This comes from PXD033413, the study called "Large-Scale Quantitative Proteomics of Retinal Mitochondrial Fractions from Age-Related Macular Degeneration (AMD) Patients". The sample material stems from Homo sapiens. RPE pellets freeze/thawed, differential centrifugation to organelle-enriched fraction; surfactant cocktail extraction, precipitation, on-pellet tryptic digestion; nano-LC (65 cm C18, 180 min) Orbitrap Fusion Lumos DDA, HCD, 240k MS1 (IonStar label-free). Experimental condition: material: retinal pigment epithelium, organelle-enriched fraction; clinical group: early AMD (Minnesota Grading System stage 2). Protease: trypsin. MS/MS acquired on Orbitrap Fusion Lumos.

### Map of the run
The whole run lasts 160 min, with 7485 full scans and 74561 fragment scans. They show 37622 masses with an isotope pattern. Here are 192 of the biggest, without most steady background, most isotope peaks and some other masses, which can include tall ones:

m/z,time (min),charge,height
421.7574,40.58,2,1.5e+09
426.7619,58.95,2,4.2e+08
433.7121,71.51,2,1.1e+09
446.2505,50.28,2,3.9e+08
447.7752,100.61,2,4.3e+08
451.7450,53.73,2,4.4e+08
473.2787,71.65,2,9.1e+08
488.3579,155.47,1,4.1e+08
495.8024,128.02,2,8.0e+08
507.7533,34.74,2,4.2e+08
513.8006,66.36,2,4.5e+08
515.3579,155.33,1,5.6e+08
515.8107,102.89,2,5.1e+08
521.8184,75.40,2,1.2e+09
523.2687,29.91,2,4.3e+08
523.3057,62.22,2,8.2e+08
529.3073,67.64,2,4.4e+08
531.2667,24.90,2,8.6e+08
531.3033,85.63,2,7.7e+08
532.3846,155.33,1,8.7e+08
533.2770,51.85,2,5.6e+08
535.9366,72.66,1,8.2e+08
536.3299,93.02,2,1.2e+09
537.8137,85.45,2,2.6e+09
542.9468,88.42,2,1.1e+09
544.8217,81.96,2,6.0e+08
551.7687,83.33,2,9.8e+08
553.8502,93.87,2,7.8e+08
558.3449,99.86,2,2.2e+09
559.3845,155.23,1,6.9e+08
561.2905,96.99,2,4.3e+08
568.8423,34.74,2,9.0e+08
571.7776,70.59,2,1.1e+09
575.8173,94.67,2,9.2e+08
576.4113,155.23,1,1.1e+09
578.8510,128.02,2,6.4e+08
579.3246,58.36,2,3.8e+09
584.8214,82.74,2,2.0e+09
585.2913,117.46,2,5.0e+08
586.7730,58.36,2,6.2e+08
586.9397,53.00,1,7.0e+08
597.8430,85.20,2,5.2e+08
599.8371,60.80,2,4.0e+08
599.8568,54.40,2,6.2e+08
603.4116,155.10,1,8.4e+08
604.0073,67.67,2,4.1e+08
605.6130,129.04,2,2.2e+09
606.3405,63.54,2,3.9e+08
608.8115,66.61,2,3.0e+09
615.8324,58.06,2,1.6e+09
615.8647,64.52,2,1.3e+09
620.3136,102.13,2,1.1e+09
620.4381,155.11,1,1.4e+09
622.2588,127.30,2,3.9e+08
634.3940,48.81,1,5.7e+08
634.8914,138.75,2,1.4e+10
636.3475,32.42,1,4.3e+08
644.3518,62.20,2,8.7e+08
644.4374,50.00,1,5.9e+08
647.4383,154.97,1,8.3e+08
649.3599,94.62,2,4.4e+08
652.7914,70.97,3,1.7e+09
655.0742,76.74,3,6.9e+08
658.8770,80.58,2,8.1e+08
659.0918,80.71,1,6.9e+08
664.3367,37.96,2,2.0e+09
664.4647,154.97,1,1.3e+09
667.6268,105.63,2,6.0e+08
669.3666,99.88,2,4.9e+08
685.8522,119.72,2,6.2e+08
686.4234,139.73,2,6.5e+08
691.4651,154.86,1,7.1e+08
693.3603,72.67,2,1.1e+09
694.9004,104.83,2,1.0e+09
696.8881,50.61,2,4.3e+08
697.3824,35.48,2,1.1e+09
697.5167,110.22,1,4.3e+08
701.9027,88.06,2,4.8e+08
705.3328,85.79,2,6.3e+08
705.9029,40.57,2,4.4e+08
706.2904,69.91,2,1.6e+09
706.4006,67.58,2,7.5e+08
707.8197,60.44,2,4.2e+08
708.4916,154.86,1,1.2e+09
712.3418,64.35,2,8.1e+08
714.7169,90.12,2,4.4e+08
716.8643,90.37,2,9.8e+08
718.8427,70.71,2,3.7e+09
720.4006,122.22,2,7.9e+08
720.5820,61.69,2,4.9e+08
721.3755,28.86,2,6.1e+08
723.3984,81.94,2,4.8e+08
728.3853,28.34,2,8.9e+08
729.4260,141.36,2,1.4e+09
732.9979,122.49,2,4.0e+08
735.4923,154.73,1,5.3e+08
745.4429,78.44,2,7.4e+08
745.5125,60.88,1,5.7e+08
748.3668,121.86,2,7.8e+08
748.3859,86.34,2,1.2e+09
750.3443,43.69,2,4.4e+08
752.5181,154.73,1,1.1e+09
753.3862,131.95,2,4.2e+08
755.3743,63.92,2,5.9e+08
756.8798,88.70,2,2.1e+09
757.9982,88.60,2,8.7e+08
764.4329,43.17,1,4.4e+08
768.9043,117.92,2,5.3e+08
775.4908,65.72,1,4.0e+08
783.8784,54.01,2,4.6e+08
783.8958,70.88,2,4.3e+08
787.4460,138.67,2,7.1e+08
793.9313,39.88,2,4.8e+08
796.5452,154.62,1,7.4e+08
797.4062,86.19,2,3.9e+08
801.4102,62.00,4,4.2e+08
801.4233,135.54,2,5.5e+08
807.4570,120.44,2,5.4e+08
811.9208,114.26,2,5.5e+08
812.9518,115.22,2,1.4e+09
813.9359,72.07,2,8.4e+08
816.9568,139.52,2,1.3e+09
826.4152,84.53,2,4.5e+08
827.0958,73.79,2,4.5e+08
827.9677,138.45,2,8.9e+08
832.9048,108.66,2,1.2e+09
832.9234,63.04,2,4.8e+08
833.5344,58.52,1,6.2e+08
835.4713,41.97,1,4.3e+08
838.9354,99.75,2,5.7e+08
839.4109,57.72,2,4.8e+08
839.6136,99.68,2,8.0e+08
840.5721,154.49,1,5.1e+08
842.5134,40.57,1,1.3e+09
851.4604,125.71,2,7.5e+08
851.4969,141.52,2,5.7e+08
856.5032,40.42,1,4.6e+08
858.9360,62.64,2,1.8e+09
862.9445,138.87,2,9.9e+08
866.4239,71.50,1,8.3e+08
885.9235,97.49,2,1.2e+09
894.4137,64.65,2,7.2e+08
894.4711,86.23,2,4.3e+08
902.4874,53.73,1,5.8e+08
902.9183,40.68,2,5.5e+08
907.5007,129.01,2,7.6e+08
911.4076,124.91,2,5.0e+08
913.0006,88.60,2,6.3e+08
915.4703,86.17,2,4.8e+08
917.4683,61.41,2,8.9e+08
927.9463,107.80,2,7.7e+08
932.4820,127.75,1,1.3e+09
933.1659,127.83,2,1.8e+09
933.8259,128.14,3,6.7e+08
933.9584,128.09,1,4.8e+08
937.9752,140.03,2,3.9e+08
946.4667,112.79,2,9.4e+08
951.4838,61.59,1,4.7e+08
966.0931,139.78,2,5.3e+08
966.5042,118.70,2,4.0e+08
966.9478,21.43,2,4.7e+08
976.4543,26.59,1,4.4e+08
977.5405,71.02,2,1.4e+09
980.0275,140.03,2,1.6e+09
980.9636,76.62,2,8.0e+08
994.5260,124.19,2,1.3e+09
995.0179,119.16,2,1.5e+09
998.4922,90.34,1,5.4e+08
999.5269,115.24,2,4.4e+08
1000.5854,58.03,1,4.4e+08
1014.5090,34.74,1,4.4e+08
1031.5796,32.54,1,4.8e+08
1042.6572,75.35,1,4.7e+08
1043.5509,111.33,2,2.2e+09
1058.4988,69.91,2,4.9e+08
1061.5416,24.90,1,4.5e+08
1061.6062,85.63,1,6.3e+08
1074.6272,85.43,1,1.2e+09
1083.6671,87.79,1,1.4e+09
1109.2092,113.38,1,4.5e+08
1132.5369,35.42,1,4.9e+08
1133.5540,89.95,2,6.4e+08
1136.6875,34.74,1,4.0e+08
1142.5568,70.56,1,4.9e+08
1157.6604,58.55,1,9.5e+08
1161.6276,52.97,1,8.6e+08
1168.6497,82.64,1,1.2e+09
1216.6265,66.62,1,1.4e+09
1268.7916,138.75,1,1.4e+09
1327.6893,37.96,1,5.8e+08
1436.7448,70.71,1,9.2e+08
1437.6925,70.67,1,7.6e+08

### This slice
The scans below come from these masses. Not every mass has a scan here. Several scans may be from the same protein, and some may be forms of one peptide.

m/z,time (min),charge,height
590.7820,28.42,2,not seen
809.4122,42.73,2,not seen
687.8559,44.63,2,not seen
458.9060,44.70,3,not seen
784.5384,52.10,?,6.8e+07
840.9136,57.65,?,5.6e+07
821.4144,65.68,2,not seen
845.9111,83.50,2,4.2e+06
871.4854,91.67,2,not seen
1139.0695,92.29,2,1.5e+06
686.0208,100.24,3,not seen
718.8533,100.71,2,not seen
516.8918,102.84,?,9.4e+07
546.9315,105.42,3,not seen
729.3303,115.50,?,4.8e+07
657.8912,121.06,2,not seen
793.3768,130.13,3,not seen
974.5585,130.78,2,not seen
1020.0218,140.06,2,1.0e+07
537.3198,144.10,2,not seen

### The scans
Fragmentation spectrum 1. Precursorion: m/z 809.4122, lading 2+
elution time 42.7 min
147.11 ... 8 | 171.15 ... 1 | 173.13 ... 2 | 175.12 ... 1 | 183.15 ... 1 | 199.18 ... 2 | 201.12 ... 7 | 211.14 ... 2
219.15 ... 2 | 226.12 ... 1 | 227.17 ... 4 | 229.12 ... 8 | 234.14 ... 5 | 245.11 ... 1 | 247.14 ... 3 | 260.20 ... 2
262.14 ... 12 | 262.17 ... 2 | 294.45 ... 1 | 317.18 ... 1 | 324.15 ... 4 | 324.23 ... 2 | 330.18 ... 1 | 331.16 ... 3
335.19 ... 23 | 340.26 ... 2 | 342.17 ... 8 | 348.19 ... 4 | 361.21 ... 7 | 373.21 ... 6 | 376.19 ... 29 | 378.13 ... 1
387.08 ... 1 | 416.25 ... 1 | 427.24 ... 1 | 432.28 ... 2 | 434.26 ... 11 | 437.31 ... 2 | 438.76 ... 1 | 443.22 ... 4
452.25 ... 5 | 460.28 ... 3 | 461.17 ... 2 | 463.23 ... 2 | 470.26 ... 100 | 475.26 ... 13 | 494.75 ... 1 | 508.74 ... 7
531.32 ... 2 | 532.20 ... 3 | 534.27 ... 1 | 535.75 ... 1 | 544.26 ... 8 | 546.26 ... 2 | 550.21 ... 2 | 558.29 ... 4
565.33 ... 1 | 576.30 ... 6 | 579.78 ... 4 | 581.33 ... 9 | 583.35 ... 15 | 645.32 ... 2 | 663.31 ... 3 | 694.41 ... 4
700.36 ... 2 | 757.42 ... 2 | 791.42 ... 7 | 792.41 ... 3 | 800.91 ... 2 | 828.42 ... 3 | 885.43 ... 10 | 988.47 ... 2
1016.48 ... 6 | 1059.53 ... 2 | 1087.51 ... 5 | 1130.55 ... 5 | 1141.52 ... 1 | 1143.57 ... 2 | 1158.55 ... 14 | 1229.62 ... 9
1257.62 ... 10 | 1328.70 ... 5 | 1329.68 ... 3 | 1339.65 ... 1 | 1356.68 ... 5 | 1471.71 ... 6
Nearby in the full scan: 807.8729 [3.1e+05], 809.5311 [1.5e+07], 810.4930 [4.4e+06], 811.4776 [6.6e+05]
Peptide: RAAQLC(+57.02)GAGMAAVVDK
P(correct): 99%
Could also be: nothing close
From: Hexokinase-1 (HK1, P19367)
Peaks accounted for:
- y1, 147.11
- y2-NH3, 245.11
- y2, 262.14
- y3, 361.21
- b4, 427.24
- b9++, 443.22
- y4, 460.28
- b10++, 508.74
- y5, 531.32
- b11-NH3++, 535.75
- b11++, 544.26
- b12++, 579.78
- b6, 700.36
- prec-NH3++, 800.91
- b8, 828.42
- b9, 885.43
- b10, 1016.48
- b11, 1087.51
- a12, 1130.55
- b12-NH3, 1141.52
- b12, 1158.55
- a13, 1229.62
- b13, 1257.62
- a14, 1328.70
- b14-NH3, 1339.65
- b14, 1356.68
- b15, 1471.71

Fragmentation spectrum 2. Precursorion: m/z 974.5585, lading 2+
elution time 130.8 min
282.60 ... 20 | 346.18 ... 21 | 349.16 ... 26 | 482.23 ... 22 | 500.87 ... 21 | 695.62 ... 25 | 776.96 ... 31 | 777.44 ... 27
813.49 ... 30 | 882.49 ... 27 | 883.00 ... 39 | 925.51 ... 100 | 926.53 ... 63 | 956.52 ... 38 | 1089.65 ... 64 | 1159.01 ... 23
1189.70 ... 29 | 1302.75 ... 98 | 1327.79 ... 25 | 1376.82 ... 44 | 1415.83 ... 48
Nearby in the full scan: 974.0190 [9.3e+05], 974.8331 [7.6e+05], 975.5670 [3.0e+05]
Peptide: IAPNHLNVYINLANLIR
P(correct): 90%
Could also be: nothing close
From: Protein O-mannosyl-transferase TMTC3 (TMTC3, Q6ZXV5)
Peaks accounted for:
- PNH internal, 349.16
- y13++, 776.96
- y7, 813.49
- y15++, 882.49
- y15++ isotope, 883.00
- y9, 1089.65
- y11, 1302.75
- y12, 1415.83

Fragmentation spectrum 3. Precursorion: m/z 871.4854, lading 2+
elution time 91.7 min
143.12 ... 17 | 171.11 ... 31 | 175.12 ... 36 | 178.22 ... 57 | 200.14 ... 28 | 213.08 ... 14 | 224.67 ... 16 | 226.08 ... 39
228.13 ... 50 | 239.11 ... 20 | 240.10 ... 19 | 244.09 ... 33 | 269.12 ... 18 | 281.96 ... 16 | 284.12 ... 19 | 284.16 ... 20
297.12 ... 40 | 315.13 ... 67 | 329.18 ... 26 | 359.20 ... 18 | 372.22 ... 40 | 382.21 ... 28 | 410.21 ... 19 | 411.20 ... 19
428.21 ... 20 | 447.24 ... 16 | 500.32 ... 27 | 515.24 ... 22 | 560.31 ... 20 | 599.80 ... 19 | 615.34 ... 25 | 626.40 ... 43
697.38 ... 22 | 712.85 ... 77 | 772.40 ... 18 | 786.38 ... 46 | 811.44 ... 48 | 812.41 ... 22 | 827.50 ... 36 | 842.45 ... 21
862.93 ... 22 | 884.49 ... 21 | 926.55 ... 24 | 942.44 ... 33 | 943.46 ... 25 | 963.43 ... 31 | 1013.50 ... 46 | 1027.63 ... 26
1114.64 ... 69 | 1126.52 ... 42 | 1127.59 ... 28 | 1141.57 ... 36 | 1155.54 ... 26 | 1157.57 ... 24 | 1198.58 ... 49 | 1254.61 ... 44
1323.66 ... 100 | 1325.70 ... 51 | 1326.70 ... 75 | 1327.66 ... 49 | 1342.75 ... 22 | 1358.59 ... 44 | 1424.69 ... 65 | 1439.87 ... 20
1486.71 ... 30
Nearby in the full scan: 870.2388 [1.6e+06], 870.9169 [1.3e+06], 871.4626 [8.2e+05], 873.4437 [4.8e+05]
Peptide: INTADISTVIVDKPQK
P(correct): 99%
Could also be: nothing close
From: Long-chain-fatty-acid--CoA ligase 6 (ACSL6, Q9UKU0)
Peaks accounted for:
- a2, 200.14
- b2, 228.13
- b3, 329.18
- y3, 372.22
- b4-H2O, 382.21
- y4, 500.32
- b5, 515.24
- y5, 615.34
- y6-NH3, 697.38
- y7, 827.50
- y8, 926.55
- y9, 1027.63
- y10, 1114.64
- y12, 1342.75

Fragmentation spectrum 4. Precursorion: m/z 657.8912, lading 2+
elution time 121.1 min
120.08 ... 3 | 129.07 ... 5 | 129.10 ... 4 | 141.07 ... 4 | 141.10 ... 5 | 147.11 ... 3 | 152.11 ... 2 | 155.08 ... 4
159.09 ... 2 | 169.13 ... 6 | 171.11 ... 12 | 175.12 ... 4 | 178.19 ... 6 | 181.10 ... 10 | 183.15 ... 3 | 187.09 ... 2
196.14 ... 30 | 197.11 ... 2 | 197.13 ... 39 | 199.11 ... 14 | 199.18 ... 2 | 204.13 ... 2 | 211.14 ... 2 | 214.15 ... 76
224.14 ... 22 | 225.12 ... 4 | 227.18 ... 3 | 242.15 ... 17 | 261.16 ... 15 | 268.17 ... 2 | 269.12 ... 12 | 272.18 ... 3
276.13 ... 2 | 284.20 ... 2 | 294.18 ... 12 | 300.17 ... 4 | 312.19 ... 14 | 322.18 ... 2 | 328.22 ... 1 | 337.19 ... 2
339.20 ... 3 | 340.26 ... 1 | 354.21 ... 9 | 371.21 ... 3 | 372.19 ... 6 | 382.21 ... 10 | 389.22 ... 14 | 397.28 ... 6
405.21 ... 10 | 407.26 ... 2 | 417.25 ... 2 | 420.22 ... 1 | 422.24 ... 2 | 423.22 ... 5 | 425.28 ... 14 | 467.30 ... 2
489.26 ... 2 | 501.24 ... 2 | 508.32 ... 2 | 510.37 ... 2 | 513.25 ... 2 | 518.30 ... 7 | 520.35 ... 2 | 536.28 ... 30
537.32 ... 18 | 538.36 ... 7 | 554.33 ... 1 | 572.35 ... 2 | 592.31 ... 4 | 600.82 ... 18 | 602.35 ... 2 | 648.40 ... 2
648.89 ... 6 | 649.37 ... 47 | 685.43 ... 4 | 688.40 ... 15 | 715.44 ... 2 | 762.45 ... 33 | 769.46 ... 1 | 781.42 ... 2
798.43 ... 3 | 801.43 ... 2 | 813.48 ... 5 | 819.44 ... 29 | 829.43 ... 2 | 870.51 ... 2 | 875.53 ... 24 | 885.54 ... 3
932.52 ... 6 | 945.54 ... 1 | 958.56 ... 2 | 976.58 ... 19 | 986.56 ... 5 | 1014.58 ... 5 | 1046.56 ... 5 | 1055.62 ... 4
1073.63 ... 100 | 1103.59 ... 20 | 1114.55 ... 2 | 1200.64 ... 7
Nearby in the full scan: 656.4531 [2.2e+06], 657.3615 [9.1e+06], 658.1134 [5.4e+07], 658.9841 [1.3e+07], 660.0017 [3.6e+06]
Peptide: QLPTLILFQGGK
P(correct): 99%
Could also be: nothing close
From: Thioredoxin-related transmembrane protein 2 (TMX2, Q9Y320)
Peaks accounted for:
- immonium F, 120.08
- y1-H2O, 129.10
- y1, 147.11
- PT-CO internal, 171.11
- PT-H2O internal, 181.10
- PT internal, 199.11
- LI-CO internal, 199.18
- y2, 204.13
- a2, 214.15
- b2-H2O, 224.14
- b2-NH3, 225.12
- LI internal, 227.18
- b2, 242.15
- y3, 261.16
- FQ internal, 276.13
- LPT-H2O internal, 294.18
- LPT internal, 312.19
- b3-NH3, 322.18
- TLI internal, 328.22
- b3, 339.20
- LIL internal, 340.26
- y4-H2O, 371.21
- y4-NH3, 372.19
- y4, 389.22
- b4-H2O, 422.24
- b4-NH3, 423.22
- LPTL internal, 425.28
- y5, 536.28
- y10++, 537.32
- PTLIL internal, 538.36
- b6-H2O, 648.40
- prec-H2O++, 648.89
- y6, 649.37
- PTLILF internal, 685.43
- y7, 762.45
- y8, 875.53
- y9-H2O, 958.56
- y9, 976.58
- y10-H2O, 1055.62
- y10, 1073.63
Probably mixed in: IPGNIMSALLER (2+), giving y1 175.12, b2 211.14, b3 268.17, b4 382.21, y3 417.25, y6 688.40, y7 819.44, y8 932.52, y9 1046.56, y10 1103.59, y11 1200.64

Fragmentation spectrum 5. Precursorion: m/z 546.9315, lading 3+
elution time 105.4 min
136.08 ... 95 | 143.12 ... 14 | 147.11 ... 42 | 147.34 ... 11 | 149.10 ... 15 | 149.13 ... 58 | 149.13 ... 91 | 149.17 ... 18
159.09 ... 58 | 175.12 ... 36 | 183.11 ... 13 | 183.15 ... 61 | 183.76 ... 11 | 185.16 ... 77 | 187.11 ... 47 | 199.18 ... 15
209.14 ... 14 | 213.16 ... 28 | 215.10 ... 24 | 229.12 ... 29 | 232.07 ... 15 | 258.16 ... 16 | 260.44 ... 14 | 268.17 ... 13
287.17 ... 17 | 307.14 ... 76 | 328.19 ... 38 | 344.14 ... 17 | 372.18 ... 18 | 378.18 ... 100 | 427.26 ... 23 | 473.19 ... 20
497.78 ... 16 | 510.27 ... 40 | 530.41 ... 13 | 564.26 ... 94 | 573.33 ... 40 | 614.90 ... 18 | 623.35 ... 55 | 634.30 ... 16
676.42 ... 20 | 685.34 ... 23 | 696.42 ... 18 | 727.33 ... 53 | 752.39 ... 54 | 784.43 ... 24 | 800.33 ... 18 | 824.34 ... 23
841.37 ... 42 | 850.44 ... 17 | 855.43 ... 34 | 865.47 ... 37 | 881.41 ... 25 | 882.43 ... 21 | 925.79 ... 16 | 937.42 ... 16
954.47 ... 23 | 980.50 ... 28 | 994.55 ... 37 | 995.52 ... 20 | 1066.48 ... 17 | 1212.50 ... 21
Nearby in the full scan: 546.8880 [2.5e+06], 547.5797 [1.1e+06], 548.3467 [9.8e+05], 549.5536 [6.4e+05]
Peptide: LVDVEELNYWAC(+57.02)K
P(correct): 99%
Could also be: nothing close
From: Long-chain-fatty-acid--CoA ligase 6 (ACSL6, Q9UKU0)
Peaks accounted for:
- immonium Y, 136.08
- y1, 147.11
- immonium W, 159.09
- a2, 185.16
- VD-CO internal, 187.11
- b2, 213.16
- VD internal, 215.10
- VE internal, 229.12
- AC(+57.02) internal, 232.07
- y2, 307.14
- b3, 328.19
- DVE internal, 344.14
- EEL internal, 372.18
- y3, 378.18
- b4, 427.26
- DVEE internal, 473.19
- y4, 564.26
- b6, 685.34
- y5, 727.33
- y6-NH3, 824.34
- y6, 841.37
- y7-NH3, 937.42

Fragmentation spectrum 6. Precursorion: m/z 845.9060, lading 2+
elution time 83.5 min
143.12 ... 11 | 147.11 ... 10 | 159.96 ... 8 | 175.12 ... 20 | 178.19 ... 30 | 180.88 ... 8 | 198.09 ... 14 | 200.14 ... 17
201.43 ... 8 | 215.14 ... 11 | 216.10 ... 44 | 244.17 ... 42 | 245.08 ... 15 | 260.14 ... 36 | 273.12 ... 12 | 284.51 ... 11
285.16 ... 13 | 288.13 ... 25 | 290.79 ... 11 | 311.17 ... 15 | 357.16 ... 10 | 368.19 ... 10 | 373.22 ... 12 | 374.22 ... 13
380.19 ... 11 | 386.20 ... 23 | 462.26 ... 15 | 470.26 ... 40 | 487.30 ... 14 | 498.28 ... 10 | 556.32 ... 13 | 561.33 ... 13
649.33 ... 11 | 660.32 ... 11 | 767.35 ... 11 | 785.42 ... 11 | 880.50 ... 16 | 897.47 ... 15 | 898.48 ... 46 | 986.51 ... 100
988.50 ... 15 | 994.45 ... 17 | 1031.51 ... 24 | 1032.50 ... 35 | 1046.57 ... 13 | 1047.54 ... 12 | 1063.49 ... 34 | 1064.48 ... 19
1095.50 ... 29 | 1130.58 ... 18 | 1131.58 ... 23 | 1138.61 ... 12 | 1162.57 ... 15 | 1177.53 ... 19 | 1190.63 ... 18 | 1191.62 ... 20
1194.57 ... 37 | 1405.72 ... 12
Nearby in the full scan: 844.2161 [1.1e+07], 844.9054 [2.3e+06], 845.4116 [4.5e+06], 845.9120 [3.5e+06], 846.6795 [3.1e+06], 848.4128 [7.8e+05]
Peptide: not identified

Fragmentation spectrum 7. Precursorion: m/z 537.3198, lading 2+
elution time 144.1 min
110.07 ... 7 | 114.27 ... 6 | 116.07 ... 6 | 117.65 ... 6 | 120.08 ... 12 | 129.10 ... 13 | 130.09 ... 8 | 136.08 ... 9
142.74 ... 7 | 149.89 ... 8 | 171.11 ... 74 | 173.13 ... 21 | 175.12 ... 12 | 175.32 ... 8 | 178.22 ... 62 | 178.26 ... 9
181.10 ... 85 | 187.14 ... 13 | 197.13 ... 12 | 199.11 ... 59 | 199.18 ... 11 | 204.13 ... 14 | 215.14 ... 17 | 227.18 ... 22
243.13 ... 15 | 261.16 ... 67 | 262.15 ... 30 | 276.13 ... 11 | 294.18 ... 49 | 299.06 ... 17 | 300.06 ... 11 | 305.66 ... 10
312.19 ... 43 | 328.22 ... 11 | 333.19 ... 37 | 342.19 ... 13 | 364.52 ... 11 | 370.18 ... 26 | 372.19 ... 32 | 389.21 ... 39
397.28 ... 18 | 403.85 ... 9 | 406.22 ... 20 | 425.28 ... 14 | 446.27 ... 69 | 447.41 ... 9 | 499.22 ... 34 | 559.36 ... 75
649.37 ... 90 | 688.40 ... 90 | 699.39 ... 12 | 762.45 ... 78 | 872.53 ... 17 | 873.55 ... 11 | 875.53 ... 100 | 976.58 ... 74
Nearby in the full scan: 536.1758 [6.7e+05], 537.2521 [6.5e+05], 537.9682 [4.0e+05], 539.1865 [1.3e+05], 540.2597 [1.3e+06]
Relative to scan 4, this peptide measures about 241.14 Da lighter. The peaks in common include that scan's y2, y3, y4, y6, y7, y8 and y9.
Peptide: PTLILFQGGK
P(correct): 99%
Could also be: nothing close
From: Thioredoxin-related transmembrane protein 2 (TMX2, Q9Y320)
Peaks accounted for:
- immonium F, 120.08
- y1-H2O, 129.10
- y1-NH3, 130.09
- a2, 171.11
- b2-H2O, 181.10
- TL-CO internal, 187.14
- TL-H2O internal, 197.13
- b2, 199.11
- LI-CO internal, 199.18
- y2, 204.13
- TL internal, 215.14
- LI internal, 227.18
- y3, 261.16
- FQ internal, 276.13
- b3-H2O, 294.18
- b3, 312.19
- TLI internal, 328.22
- y4-NH3, 372.19
- y4, 389.21
- a4, 397.28
- b4, 425.28
- y6, 649.37
- y7, 762.45
- y8, 875.53
- y9, 976.58

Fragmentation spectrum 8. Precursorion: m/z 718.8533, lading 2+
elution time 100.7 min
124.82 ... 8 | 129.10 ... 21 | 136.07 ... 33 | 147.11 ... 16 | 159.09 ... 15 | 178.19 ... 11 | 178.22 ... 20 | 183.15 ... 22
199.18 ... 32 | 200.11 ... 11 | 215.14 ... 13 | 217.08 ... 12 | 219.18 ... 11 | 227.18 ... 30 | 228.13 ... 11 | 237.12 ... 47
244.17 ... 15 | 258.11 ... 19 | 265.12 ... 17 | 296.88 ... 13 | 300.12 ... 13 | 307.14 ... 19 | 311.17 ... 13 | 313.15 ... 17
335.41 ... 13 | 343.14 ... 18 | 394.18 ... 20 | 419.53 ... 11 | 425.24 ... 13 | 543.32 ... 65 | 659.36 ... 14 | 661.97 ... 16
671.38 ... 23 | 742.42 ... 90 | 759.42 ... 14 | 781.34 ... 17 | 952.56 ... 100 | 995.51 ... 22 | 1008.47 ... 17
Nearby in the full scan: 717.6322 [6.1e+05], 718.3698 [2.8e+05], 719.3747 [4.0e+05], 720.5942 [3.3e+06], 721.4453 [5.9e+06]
Peptide: MPNVFQNLVSC(+57.02)K
P(correct): 90%
Could also be: nothing close
From: Serine/threonine-protein kinase NLK (NLK, Q9UBE8)
Peaks accounted for:
- y1-H2O, 129.10
- y1, 147.11
- y2, 307.14
- b3, 343.14
- y3, 394.18
- y8, 995.51

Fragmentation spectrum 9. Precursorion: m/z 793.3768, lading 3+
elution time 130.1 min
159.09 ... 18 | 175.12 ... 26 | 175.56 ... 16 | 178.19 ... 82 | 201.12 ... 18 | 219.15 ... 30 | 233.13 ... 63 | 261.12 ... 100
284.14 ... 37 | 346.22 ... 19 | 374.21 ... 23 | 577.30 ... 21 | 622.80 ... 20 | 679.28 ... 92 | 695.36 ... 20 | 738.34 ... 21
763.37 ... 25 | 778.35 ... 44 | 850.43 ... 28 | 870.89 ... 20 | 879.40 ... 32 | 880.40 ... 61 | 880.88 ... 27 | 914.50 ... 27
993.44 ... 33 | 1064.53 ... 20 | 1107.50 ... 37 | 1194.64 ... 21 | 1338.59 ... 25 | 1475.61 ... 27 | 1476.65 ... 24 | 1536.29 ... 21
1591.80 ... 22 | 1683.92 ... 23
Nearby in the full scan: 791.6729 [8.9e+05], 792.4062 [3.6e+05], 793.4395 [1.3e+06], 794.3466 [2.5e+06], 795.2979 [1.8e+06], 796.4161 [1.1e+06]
Peptide: VFPYIPWGPDVNNTVC(+57.02)TNER
P(correct): 90%
Could also be: nothing close
From: Mitochondrial Rho GTPase 1 (RHOT1, Q8IXI2)
Peaks accounted for:
- immonium W, 159.09
- y1, 175.12
- a2, 219.15
- PYI internal, 374.21
- y5, 679.28
- y13++, 738.34
- y6, 778.35
- y15-H2O++, 870.89
- y7, 879.40
- y8, 993.44
- y9, 1107.50

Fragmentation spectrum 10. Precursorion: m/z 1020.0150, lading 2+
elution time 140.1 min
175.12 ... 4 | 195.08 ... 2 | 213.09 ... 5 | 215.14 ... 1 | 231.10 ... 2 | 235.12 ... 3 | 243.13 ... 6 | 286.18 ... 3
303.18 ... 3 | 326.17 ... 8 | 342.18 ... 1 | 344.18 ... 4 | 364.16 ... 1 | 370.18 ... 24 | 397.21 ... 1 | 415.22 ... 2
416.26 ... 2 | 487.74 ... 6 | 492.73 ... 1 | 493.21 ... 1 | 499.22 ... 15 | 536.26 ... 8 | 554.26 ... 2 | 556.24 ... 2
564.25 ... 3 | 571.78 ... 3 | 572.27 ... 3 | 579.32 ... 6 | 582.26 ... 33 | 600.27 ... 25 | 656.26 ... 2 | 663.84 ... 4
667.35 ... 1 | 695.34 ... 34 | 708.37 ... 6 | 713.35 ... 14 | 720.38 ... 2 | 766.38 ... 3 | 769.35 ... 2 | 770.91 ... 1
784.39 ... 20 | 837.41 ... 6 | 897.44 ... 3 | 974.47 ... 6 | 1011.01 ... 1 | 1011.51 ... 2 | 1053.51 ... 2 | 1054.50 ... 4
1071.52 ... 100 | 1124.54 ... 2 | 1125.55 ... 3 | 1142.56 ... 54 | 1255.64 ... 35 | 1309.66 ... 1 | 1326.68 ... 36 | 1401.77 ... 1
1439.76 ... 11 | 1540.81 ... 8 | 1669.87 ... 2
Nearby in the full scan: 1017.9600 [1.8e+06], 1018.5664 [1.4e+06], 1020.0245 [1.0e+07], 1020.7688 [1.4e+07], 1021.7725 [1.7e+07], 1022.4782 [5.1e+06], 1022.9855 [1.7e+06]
Peptide: C(+39.99)LLETLALAPHEEYIQR
P(correct): 70%
Could also be: nothing close
From: Protein O-mannosyl-transferase TMTC3 (TMTC3, Q6ZXV5), if the peptide is right
Peaks accounted for:
- y1, 175.12
- ET-H2O internal, 213.09
- TL internal, 215.14
- ET internal, 231.10
- PH internal, 235.12
- LE internal, 243.13
- TLA internal, 286.18
- y2, 303.18
- LET-H2O internal, 326.17
- a3, 342.18
- LET internal, 344.18
- PHE internal, 364.16
- b3, 370.18
- ETLA internal, 415.22
- y3, 416.26
- PHEE internal, 493.21
- b4, 499.22
- y8++, 536.26
- y9++, 571.78
- a5, 572.27
- y4, 579.32
- b5-H2O, 582.26
- b5, 600.27
- PHEEY internal, 656.26
- y11++, 663.84
- b6-H2O, 695.34
- y5, 708.37
- b6, 713.35
- y12++, 720.38
- b7-H2O, 766.38
- PHEEYI internal, 769.35
- y13++, 770.91
- b7, 784.39
- y6, 837.41
- y7, 974.47
- prec-H2O++, 1011.01
- prec-NH3++, 1011.51
- y8-H2O, 1053.51
- y8-NH3, 1054.50
- y8, 1071.52
- y9-H2O, 1124.54
- y9, 1142.56
- y10, 1255.64
- y11-NH3, 1309.66
- y11, 1326.68
- y12, 1439.76
- y13, 1540.81
- y14, 1669.87

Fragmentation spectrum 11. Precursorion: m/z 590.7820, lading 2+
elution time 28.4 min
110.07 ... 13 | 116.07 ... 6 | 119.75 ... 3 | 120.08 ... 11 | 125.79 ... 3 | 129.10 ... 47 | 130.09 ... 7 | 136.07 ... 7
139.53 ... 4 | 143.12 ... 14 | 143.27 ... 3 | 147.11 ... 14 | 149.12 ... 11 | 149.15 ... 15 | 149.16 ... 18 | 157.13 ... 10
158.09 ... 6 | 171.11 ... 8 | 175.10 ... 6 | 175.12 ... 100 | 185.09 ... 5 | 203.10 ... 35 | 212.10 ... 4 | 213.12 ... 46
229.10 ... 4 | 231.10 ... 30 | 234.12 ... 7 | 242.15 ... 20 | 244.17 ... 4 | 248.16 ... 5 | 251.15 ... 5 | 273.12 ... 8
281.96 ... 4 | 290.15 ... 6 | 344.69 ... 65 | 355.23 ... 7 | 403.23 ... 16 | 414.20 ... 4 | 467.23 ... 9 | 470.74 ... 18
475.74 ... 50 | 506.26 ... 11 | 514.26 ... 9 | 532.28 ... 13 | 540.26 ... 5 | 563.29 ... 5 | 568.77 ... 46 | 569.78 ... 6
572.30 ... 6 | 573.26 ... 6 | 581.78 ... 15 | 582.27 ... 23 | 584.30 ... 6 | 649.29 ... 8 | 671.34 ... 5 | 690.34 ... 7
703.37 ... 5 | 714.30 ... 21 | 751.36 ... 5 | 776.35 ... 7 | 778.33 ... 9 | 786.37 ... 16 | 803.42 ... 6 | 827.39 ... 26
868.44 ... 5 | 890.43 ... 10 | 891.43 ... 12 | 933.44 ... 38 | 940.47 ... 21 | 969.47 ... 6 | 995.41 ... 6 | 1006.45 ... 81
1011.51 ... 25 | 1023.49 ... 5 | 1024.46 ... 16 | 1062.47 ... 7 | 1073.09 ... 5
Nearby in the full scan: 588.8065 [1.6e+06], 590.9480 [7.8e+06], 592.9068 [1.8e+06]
Peptide: TEFDREIDR
P(correct): 99%
Could also be: nothing close
From: Hexokinase-1 (HK1, P19367)
Peaks accounted for:
- immonium F, 120.08
- y1-NH3, 158.09
- y1, 175.12
- a2, 203.10
- b2, 231.10
- y2-NH3, 273.12
- y2, 290.15
- y5++, 344.69
- y3, 403.23
- y7-NH3++, 467.23
- y7++, 475.74
- y4-H2O, 514.26
- y4, 532.28
- y8++, 540.26
- prec-H2O++, 581.78
- prec-NH3++, 582.27
- b5, 649.29
- y5-NH3, 671.34
- b6, 778.33
- y6-NH3, 786.37
- b7, 891.43
- y7-NH3, 933.44
- b8, 1006.45

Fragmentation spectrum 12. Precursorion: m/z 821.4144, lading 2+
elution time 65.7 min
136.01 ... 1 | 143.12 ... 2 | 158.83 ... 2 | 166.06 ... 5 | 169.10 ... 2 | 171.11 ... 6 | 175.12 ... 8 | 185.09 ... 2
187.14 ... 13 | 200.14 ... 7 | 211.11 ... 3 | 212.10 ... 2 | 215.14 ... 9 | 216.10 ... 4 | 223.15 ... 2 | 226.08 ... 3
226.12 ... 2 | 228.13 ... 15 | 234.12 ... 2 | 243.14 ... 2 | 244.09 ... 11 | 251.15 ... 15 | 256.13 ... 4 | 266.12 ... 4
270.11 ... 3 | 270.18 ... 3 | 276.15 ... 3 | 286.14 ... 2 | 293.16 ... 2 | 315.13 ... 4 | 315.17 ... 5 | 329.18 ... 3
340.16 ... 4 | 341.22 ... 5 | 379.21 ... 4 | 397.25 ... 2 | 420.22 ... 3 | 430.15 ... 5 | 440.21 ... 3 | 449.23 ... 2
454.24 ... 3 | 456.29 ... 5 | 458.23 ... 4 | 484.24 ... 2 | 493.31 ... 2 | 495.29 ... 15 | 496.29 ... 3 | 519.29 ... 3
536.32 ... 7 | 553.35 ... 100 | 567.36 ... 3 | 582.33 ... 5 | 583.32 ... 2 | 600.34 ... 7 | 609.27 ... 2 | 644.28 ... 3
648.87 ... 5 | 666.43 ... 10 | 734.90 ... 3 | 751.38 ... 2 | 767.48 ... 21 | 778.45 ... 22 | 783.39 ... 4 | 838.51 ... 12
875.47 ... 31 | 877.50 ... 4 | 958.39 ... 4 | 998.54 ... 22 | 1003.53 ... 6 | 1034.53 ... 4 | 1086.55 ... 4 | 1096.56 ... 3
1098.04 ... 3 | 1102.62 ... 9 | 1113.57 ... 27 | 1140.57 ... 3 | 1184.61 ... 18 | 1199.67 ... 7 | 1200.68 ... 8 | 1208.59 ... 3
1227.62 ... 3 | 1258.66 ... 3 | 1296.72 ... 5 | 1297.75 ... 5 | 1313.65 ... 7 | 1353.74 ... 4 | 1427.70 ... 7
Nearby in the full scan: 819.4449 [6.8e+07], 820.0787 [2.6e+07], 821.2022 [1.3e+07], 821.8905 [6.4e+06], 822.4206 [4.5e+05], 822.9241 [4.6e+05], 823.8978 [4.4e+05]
Peptide: none found

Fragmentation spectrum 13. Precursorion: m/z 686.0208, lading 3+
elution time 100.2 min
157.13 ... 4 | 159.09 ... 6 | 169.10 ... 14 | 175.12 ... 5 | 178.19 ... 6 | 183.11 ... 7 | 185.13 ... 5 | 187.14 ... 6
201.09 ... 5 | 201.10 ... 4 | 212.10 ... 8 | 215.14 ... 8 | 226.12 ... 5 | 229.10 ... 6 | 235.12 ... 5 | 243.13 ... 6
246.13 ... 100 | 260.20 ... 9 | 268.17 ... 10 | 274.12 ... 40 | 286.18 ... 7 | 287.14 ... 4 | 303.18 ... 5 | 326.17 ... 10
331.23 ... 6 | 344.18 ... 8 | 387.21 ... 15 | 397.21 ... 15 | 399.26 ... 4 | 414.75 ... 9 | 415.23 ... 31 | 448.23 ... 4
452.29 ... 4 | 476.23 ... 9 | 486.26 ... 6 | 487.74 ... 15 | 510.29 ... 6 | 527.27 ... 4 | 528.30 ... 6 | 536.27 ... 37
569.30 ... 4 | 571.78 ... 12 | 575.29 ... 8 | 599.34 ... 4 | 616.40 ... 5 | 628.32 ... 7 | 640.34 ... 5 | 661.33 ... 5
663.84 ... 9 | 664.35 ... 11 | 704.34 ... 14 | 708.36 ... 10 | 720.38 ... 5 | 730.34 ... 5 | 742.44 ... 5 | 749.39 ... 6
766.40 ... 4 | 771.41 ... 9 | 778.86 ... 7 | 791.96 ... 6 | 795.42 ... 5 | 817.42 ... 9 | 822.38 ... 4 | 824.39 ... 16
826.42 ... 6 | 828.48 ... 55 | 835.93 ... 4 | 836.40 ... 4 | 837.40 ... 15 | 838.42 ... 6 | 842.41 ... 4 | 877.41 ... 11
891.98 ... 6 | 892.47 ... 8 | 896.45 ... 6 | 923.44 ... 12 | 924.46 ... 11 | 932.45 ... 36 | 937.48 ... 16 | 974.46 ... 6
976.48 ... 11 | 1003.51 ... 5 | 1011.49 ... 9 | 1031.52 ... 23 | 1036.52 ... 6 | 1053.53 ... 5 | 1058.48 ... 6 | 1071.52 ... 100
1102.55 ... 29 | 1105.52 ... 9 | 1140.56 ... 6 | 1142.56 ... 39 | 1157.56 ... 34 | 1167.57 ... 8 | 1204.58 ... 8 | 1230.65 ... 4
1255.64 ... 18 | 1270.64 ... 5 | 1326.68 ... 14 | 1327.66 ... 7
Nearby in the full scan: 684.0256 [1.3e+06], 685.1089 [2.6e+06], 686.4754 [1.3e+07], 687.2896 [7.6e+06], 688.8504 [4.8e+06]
Peptide: C(+57.02)LLETLALAPHEEYIQR
P(correct): 99%
Could also be: nothing close
From: Protein O-mannosyl-transferase TMTC3 (TMTC3, Q6ZXV5)
Peaks accounted for:
- y1, 175.12
- a2, 246.13
- TLA-H2O internal, 268.17
- b2, 274.12
- TLA internal, 286.18
- y2, 303.18
- LET-H2O internal, 326.17
- LET internal, 344.18
- b3, 387.21
- TLAL internal, 399.26
- y7++, 487.74
- y8++, 536.27
- y9++, 571.78
- y10++, 628.32
- y11++, 663.84
- y11++ isotope, 664.35
- y5, 708.36
- y12++, 720.38
- y14-H2O++, 826.42
- y6, 837.40
- y15++, 891.98
- y7, 974.46
- y8, 1071.52
- y9, 1142.56
- y10, 1255.64
- y11, 1326.68

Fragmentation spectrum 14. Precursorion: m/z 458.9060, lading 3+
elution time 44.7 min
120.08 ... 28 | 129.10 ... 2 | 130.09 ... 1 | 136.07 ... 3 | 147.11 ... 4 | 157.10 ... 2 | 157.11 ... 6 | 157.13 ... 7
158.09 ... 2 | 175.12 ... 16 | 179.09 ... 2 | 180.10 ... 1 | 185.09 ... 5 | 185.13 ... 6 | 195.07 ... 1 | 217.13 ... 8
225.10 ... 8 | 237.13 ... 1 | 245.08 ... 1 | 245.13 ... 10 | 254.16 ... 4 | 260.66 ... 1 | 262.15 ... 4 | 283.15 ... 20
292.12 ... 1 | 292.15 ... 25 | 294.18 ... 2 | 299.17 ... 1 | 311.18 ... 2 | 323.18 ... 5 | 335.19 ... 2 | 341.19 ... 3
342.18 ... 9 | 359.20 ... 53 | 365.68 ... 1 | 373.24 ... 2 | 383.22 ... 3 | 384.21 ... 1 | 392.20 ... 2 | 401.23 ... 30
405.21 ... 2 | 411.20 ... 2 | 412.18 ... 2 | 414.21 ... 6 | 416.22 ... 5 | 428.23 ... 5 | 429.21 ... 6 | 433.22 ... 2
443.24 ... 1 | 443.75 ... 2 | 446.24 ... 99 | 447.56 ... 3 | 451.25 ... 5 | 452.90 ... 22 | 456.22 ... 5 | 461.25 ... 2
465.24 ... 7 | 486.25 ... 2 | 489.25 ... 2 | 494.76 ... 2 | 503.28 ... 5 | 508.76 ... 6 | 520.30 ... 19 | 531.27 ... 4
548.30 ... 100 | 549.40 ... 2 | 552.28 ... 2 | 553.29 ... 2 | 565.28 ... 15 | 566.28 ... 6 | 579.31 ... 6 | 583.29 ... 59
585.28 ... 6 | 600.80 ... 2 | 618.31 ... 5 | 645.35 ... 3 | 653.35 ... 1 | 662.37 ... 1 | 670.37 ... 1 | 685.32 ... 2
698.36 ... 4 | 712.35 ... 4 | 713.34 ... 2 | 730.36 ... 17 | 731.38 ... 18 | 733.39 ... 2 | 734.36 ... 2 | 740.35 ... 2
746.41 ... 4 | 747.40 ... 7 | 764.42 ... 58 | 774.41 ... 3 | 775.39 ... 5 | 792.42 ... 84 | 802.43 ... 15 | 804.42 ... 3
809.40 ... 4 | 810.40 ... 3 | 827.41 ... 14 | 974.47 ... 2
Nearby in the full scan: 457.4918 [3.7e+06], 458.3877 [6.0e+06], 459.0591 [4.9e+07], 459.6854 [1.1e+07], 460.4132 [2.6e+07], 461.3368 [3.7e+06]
Peptide: RPFFPFHSPSR
P(correct): 99%
Could also be: nothing close
From: Alpha-crystallin B chain (CRYAB, P02511)
Peaks accounted for:
- immonium F, 120.08
- SP-CO internal, 157.10
- y1-H2O, 157.11
- y1-NH3, 158.09
- y1, 175.12
- y3++, 180.10
- SP internal, 185.09
- HS internal, 225.10
- b2-NH3, 237.13
- y2-NH3, 245.13
- b2, 254.16
- y2, 262.15
- y5-H2O++, 283.15
- y5++, 292.15
- b5++, 323.18
- y3-H2O, 341.19
- y3-NH3, 342.18
- y3, 359.20
- y6++, 365.68
- a3, 373.24
- b3-H2O, 383.22
- PFF internal, 392.20
- b3, 401.23
- y7-H2O++, 405.21
- y7++, 414.21
- y4-H2O, 428.23
- y4-NH3, 429.21
- y4, 446.24
- prec-H2O+++, 452.90
- b7++, 465.24
- PFFP internal, 489.25
- b8++, 508.76
- a4, 520.30
- b4-NH3, 531.27
- b4, 548.30
- y5-H2O, 565.28
- y5, 583.29
- b10++, 600.80
- b5, 645.35
- y6-H2O, 712.35
- y6-NH3, 713.34
- y6, 730.36
- a6, 764.42
- b6-H2O, 774.41
- b6-NH3, 775.39
- b6, 792.42
- y7-H2O, 809.40
- y7, 827.41

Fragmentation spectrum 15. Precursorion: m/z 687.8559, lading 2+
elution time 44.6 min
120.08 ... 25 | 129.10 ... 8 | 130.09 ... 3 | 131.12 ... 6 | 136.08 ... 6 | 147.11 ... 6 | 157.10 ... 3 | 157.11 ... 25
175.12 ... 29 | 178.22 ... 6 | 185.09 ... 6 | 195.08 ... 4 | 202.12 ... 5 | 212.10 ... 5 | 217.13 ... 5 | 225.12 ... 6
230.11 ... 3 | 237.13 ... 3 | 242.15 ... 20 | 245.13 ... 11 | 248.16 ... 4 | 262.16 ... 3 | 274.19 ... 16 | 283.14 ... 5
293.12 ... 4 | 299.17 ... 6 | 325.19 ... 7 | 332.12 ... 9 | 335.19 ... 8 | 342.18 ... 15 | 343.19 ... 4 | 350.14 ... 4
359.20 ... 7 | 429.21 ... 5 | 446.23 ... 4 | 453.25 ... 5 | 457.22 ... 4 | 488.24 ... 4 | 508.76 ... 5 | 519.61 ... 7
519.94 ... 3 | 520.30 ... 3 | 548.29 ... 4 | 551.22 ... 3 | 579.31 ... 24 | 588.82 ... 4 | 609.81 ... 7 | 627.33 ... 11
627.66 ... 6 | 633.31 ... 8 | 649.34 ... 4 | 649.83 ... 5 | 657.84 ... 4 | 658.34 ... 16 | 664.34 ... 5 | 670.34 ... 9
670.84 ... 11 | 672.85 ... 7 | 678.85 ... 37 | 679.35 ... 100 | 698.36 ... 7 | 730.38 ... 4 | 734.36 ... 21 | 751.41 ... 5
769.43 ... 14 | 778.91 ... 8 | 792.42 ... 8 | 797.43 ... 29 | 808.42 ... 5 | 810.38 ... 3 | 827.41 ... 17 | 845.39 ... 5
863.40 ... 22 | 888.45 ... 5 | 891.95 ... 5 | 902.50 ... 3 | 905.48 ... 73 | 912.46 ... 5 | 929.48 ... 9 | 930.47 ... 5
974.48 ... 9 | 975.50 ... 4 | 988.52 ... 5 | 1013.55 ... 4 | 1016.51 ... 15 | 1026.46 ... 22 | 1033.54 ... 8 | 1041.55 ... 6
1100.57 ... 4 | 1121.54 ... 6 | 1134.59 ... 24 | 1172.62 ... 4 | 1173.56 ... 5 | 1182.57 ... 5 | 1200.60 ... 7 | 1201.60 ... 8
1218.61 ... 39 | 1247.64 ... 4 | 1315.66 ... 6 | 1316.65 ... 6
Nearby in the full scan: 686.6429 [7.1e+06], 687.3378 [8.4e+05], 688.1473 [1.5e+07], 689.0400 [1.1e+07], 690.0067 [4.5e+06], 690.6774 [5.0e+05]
The same neutral mass as scan 14, at another charge and at about the same time. The peaks in common include that scan's b4, b6, b8++, y1, y2, y3, y4 and y7.
Peptide: RPFFPFHSPSR
P(correct): 99%
Could also be: nothing close
From: Alpha-crystallin B chain (CRYAB, P02511)
Peaks accounted for:
- immonium F, 120.08
- y1-H2O, 157.11
- y1, 175.12
- b2-NH3, 237.13
- y2-NH3, 245.13
- y2, 262.16
- y5-H2O++, 283.14
- y3-NH3, 342.18
- y3, 359.20
- y4-NH3, 429.21
- y4, 446.23
- b8++, 508.76
- a4, 520.30
- b4, 548.29
- y10++, 609.81
- b5-H2O, 627.33
- prec-H2O++, 678.85
- prec-NH3++, 679.35
- b6, 792.42
- y7-NH3, 810.38
- y7, 827.41
- b7-NH3, 912.46
- b7, 929.48
- y8, 974.48
- a8, 988.52
- b8, 1016.51
- y9, 1121.54
- b10-H2O, 1182.57
- b10, 1200.60
- b10 isotope, 1201.60
- y10, 1218.61

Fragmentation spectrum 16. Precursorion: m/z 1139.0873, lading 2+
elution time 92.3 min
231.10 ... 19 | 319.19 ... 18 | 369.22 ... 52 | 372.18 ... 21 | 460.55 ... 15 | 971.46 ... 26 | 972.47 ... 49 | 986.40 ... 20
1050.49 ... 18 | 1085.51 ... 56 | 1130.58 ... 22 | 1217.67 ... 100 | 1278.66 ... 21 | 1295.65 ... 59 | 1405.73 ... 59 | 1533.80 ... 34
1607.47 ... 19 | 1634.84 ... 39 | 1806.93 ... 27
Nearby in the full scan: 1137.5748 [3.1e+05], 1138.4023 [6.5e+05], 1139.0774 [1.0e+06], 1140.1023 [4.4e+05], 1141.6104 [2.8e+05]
Peptide: EIEVTATQSTPSFLFEKPPR
P(correct): 90%
Could also be: nothing close
From: Isoform 3 of Microtubule-associated protein 4 (MAP4, P27816-3)
Peaks accounted for:
- y3, 369.22
- b3, 372.18
- prec-NH3++, 1130.58
- y10, 1217.67
- y12, 1405.73
- y13, 1533.80
- y14, 1634.84
- y16, 1806.93

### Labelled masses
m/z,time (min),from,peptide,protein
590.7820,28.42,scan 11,TEFDREIDR,HK1
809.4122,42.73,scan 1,RAAQLC(+57.02)GAGMAAVVDK,HK1
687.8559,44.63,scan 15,RPFFPFHSPSR,CRYAB
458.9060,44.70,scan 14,RPFFPFHSPSR,CRYAB
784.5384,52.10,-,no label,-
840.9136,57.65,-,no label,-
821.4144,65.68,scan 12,no label,-
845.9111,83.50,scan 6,no label,-
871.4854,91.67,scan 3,INTADISTVIVDKPQK,ACSL6
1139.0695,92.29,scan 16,EIEVTATQSTPSFLFEKPPR,MAP4
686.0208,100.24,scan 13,C(+57.02)LLETLALAPHEEYIQR,TMTC3
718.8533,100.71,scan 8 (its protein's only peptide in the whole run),MPNVFQNLVSC(+57.02)K,NLK (rests on one peptide)
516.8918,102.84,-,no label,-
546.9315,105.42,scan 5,LVDVEELNYWAC(+57.02)K,ACSL6
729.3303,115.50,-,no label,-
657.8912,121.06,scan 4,QLPTLILFQGGK,TMX2
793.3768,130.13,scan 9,VFPYIPWGPDVNNTVC(+57.02)TNER,RHOT1
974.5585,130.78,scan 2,IAPNHLNVYINLANLIR,TMTC3
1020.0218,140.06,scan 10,C(+39.99)LLETLALAPHEEYIQR (uncertain),"TMTC3, if the peptide is right"
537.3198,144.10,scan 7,PTLILFQGGK,TMX2

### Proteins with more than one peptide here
- Scans 1 and 11: 2 peptides of Hexokinase-1 (HK1, P19367). These scans cover residues 275-283 and 829-844 of its 917 residues.
- Scans 2 and 13: 2 peptides of Protein O-mannosyl-transferase TMTC3 (TMTC3, Q6ZXV5). These scans cover residues 523-539 and 794-810 of its 915 residues. Scan 10 may belong here too.
- Scans 3 and 5: 2 peptides of Long-chain-fatty-acid--CoA ligase 6 (ACSL6, Q9UKU0). These scans cover residues 190-205 and 491-503 of its 697 residues.
- Scans 4 and 7: 2 peptides of Thioredoxin-related transmembrane protein 2 (TMX2, Q9Y320). These scans cover residues 216-227 of its 296 residues.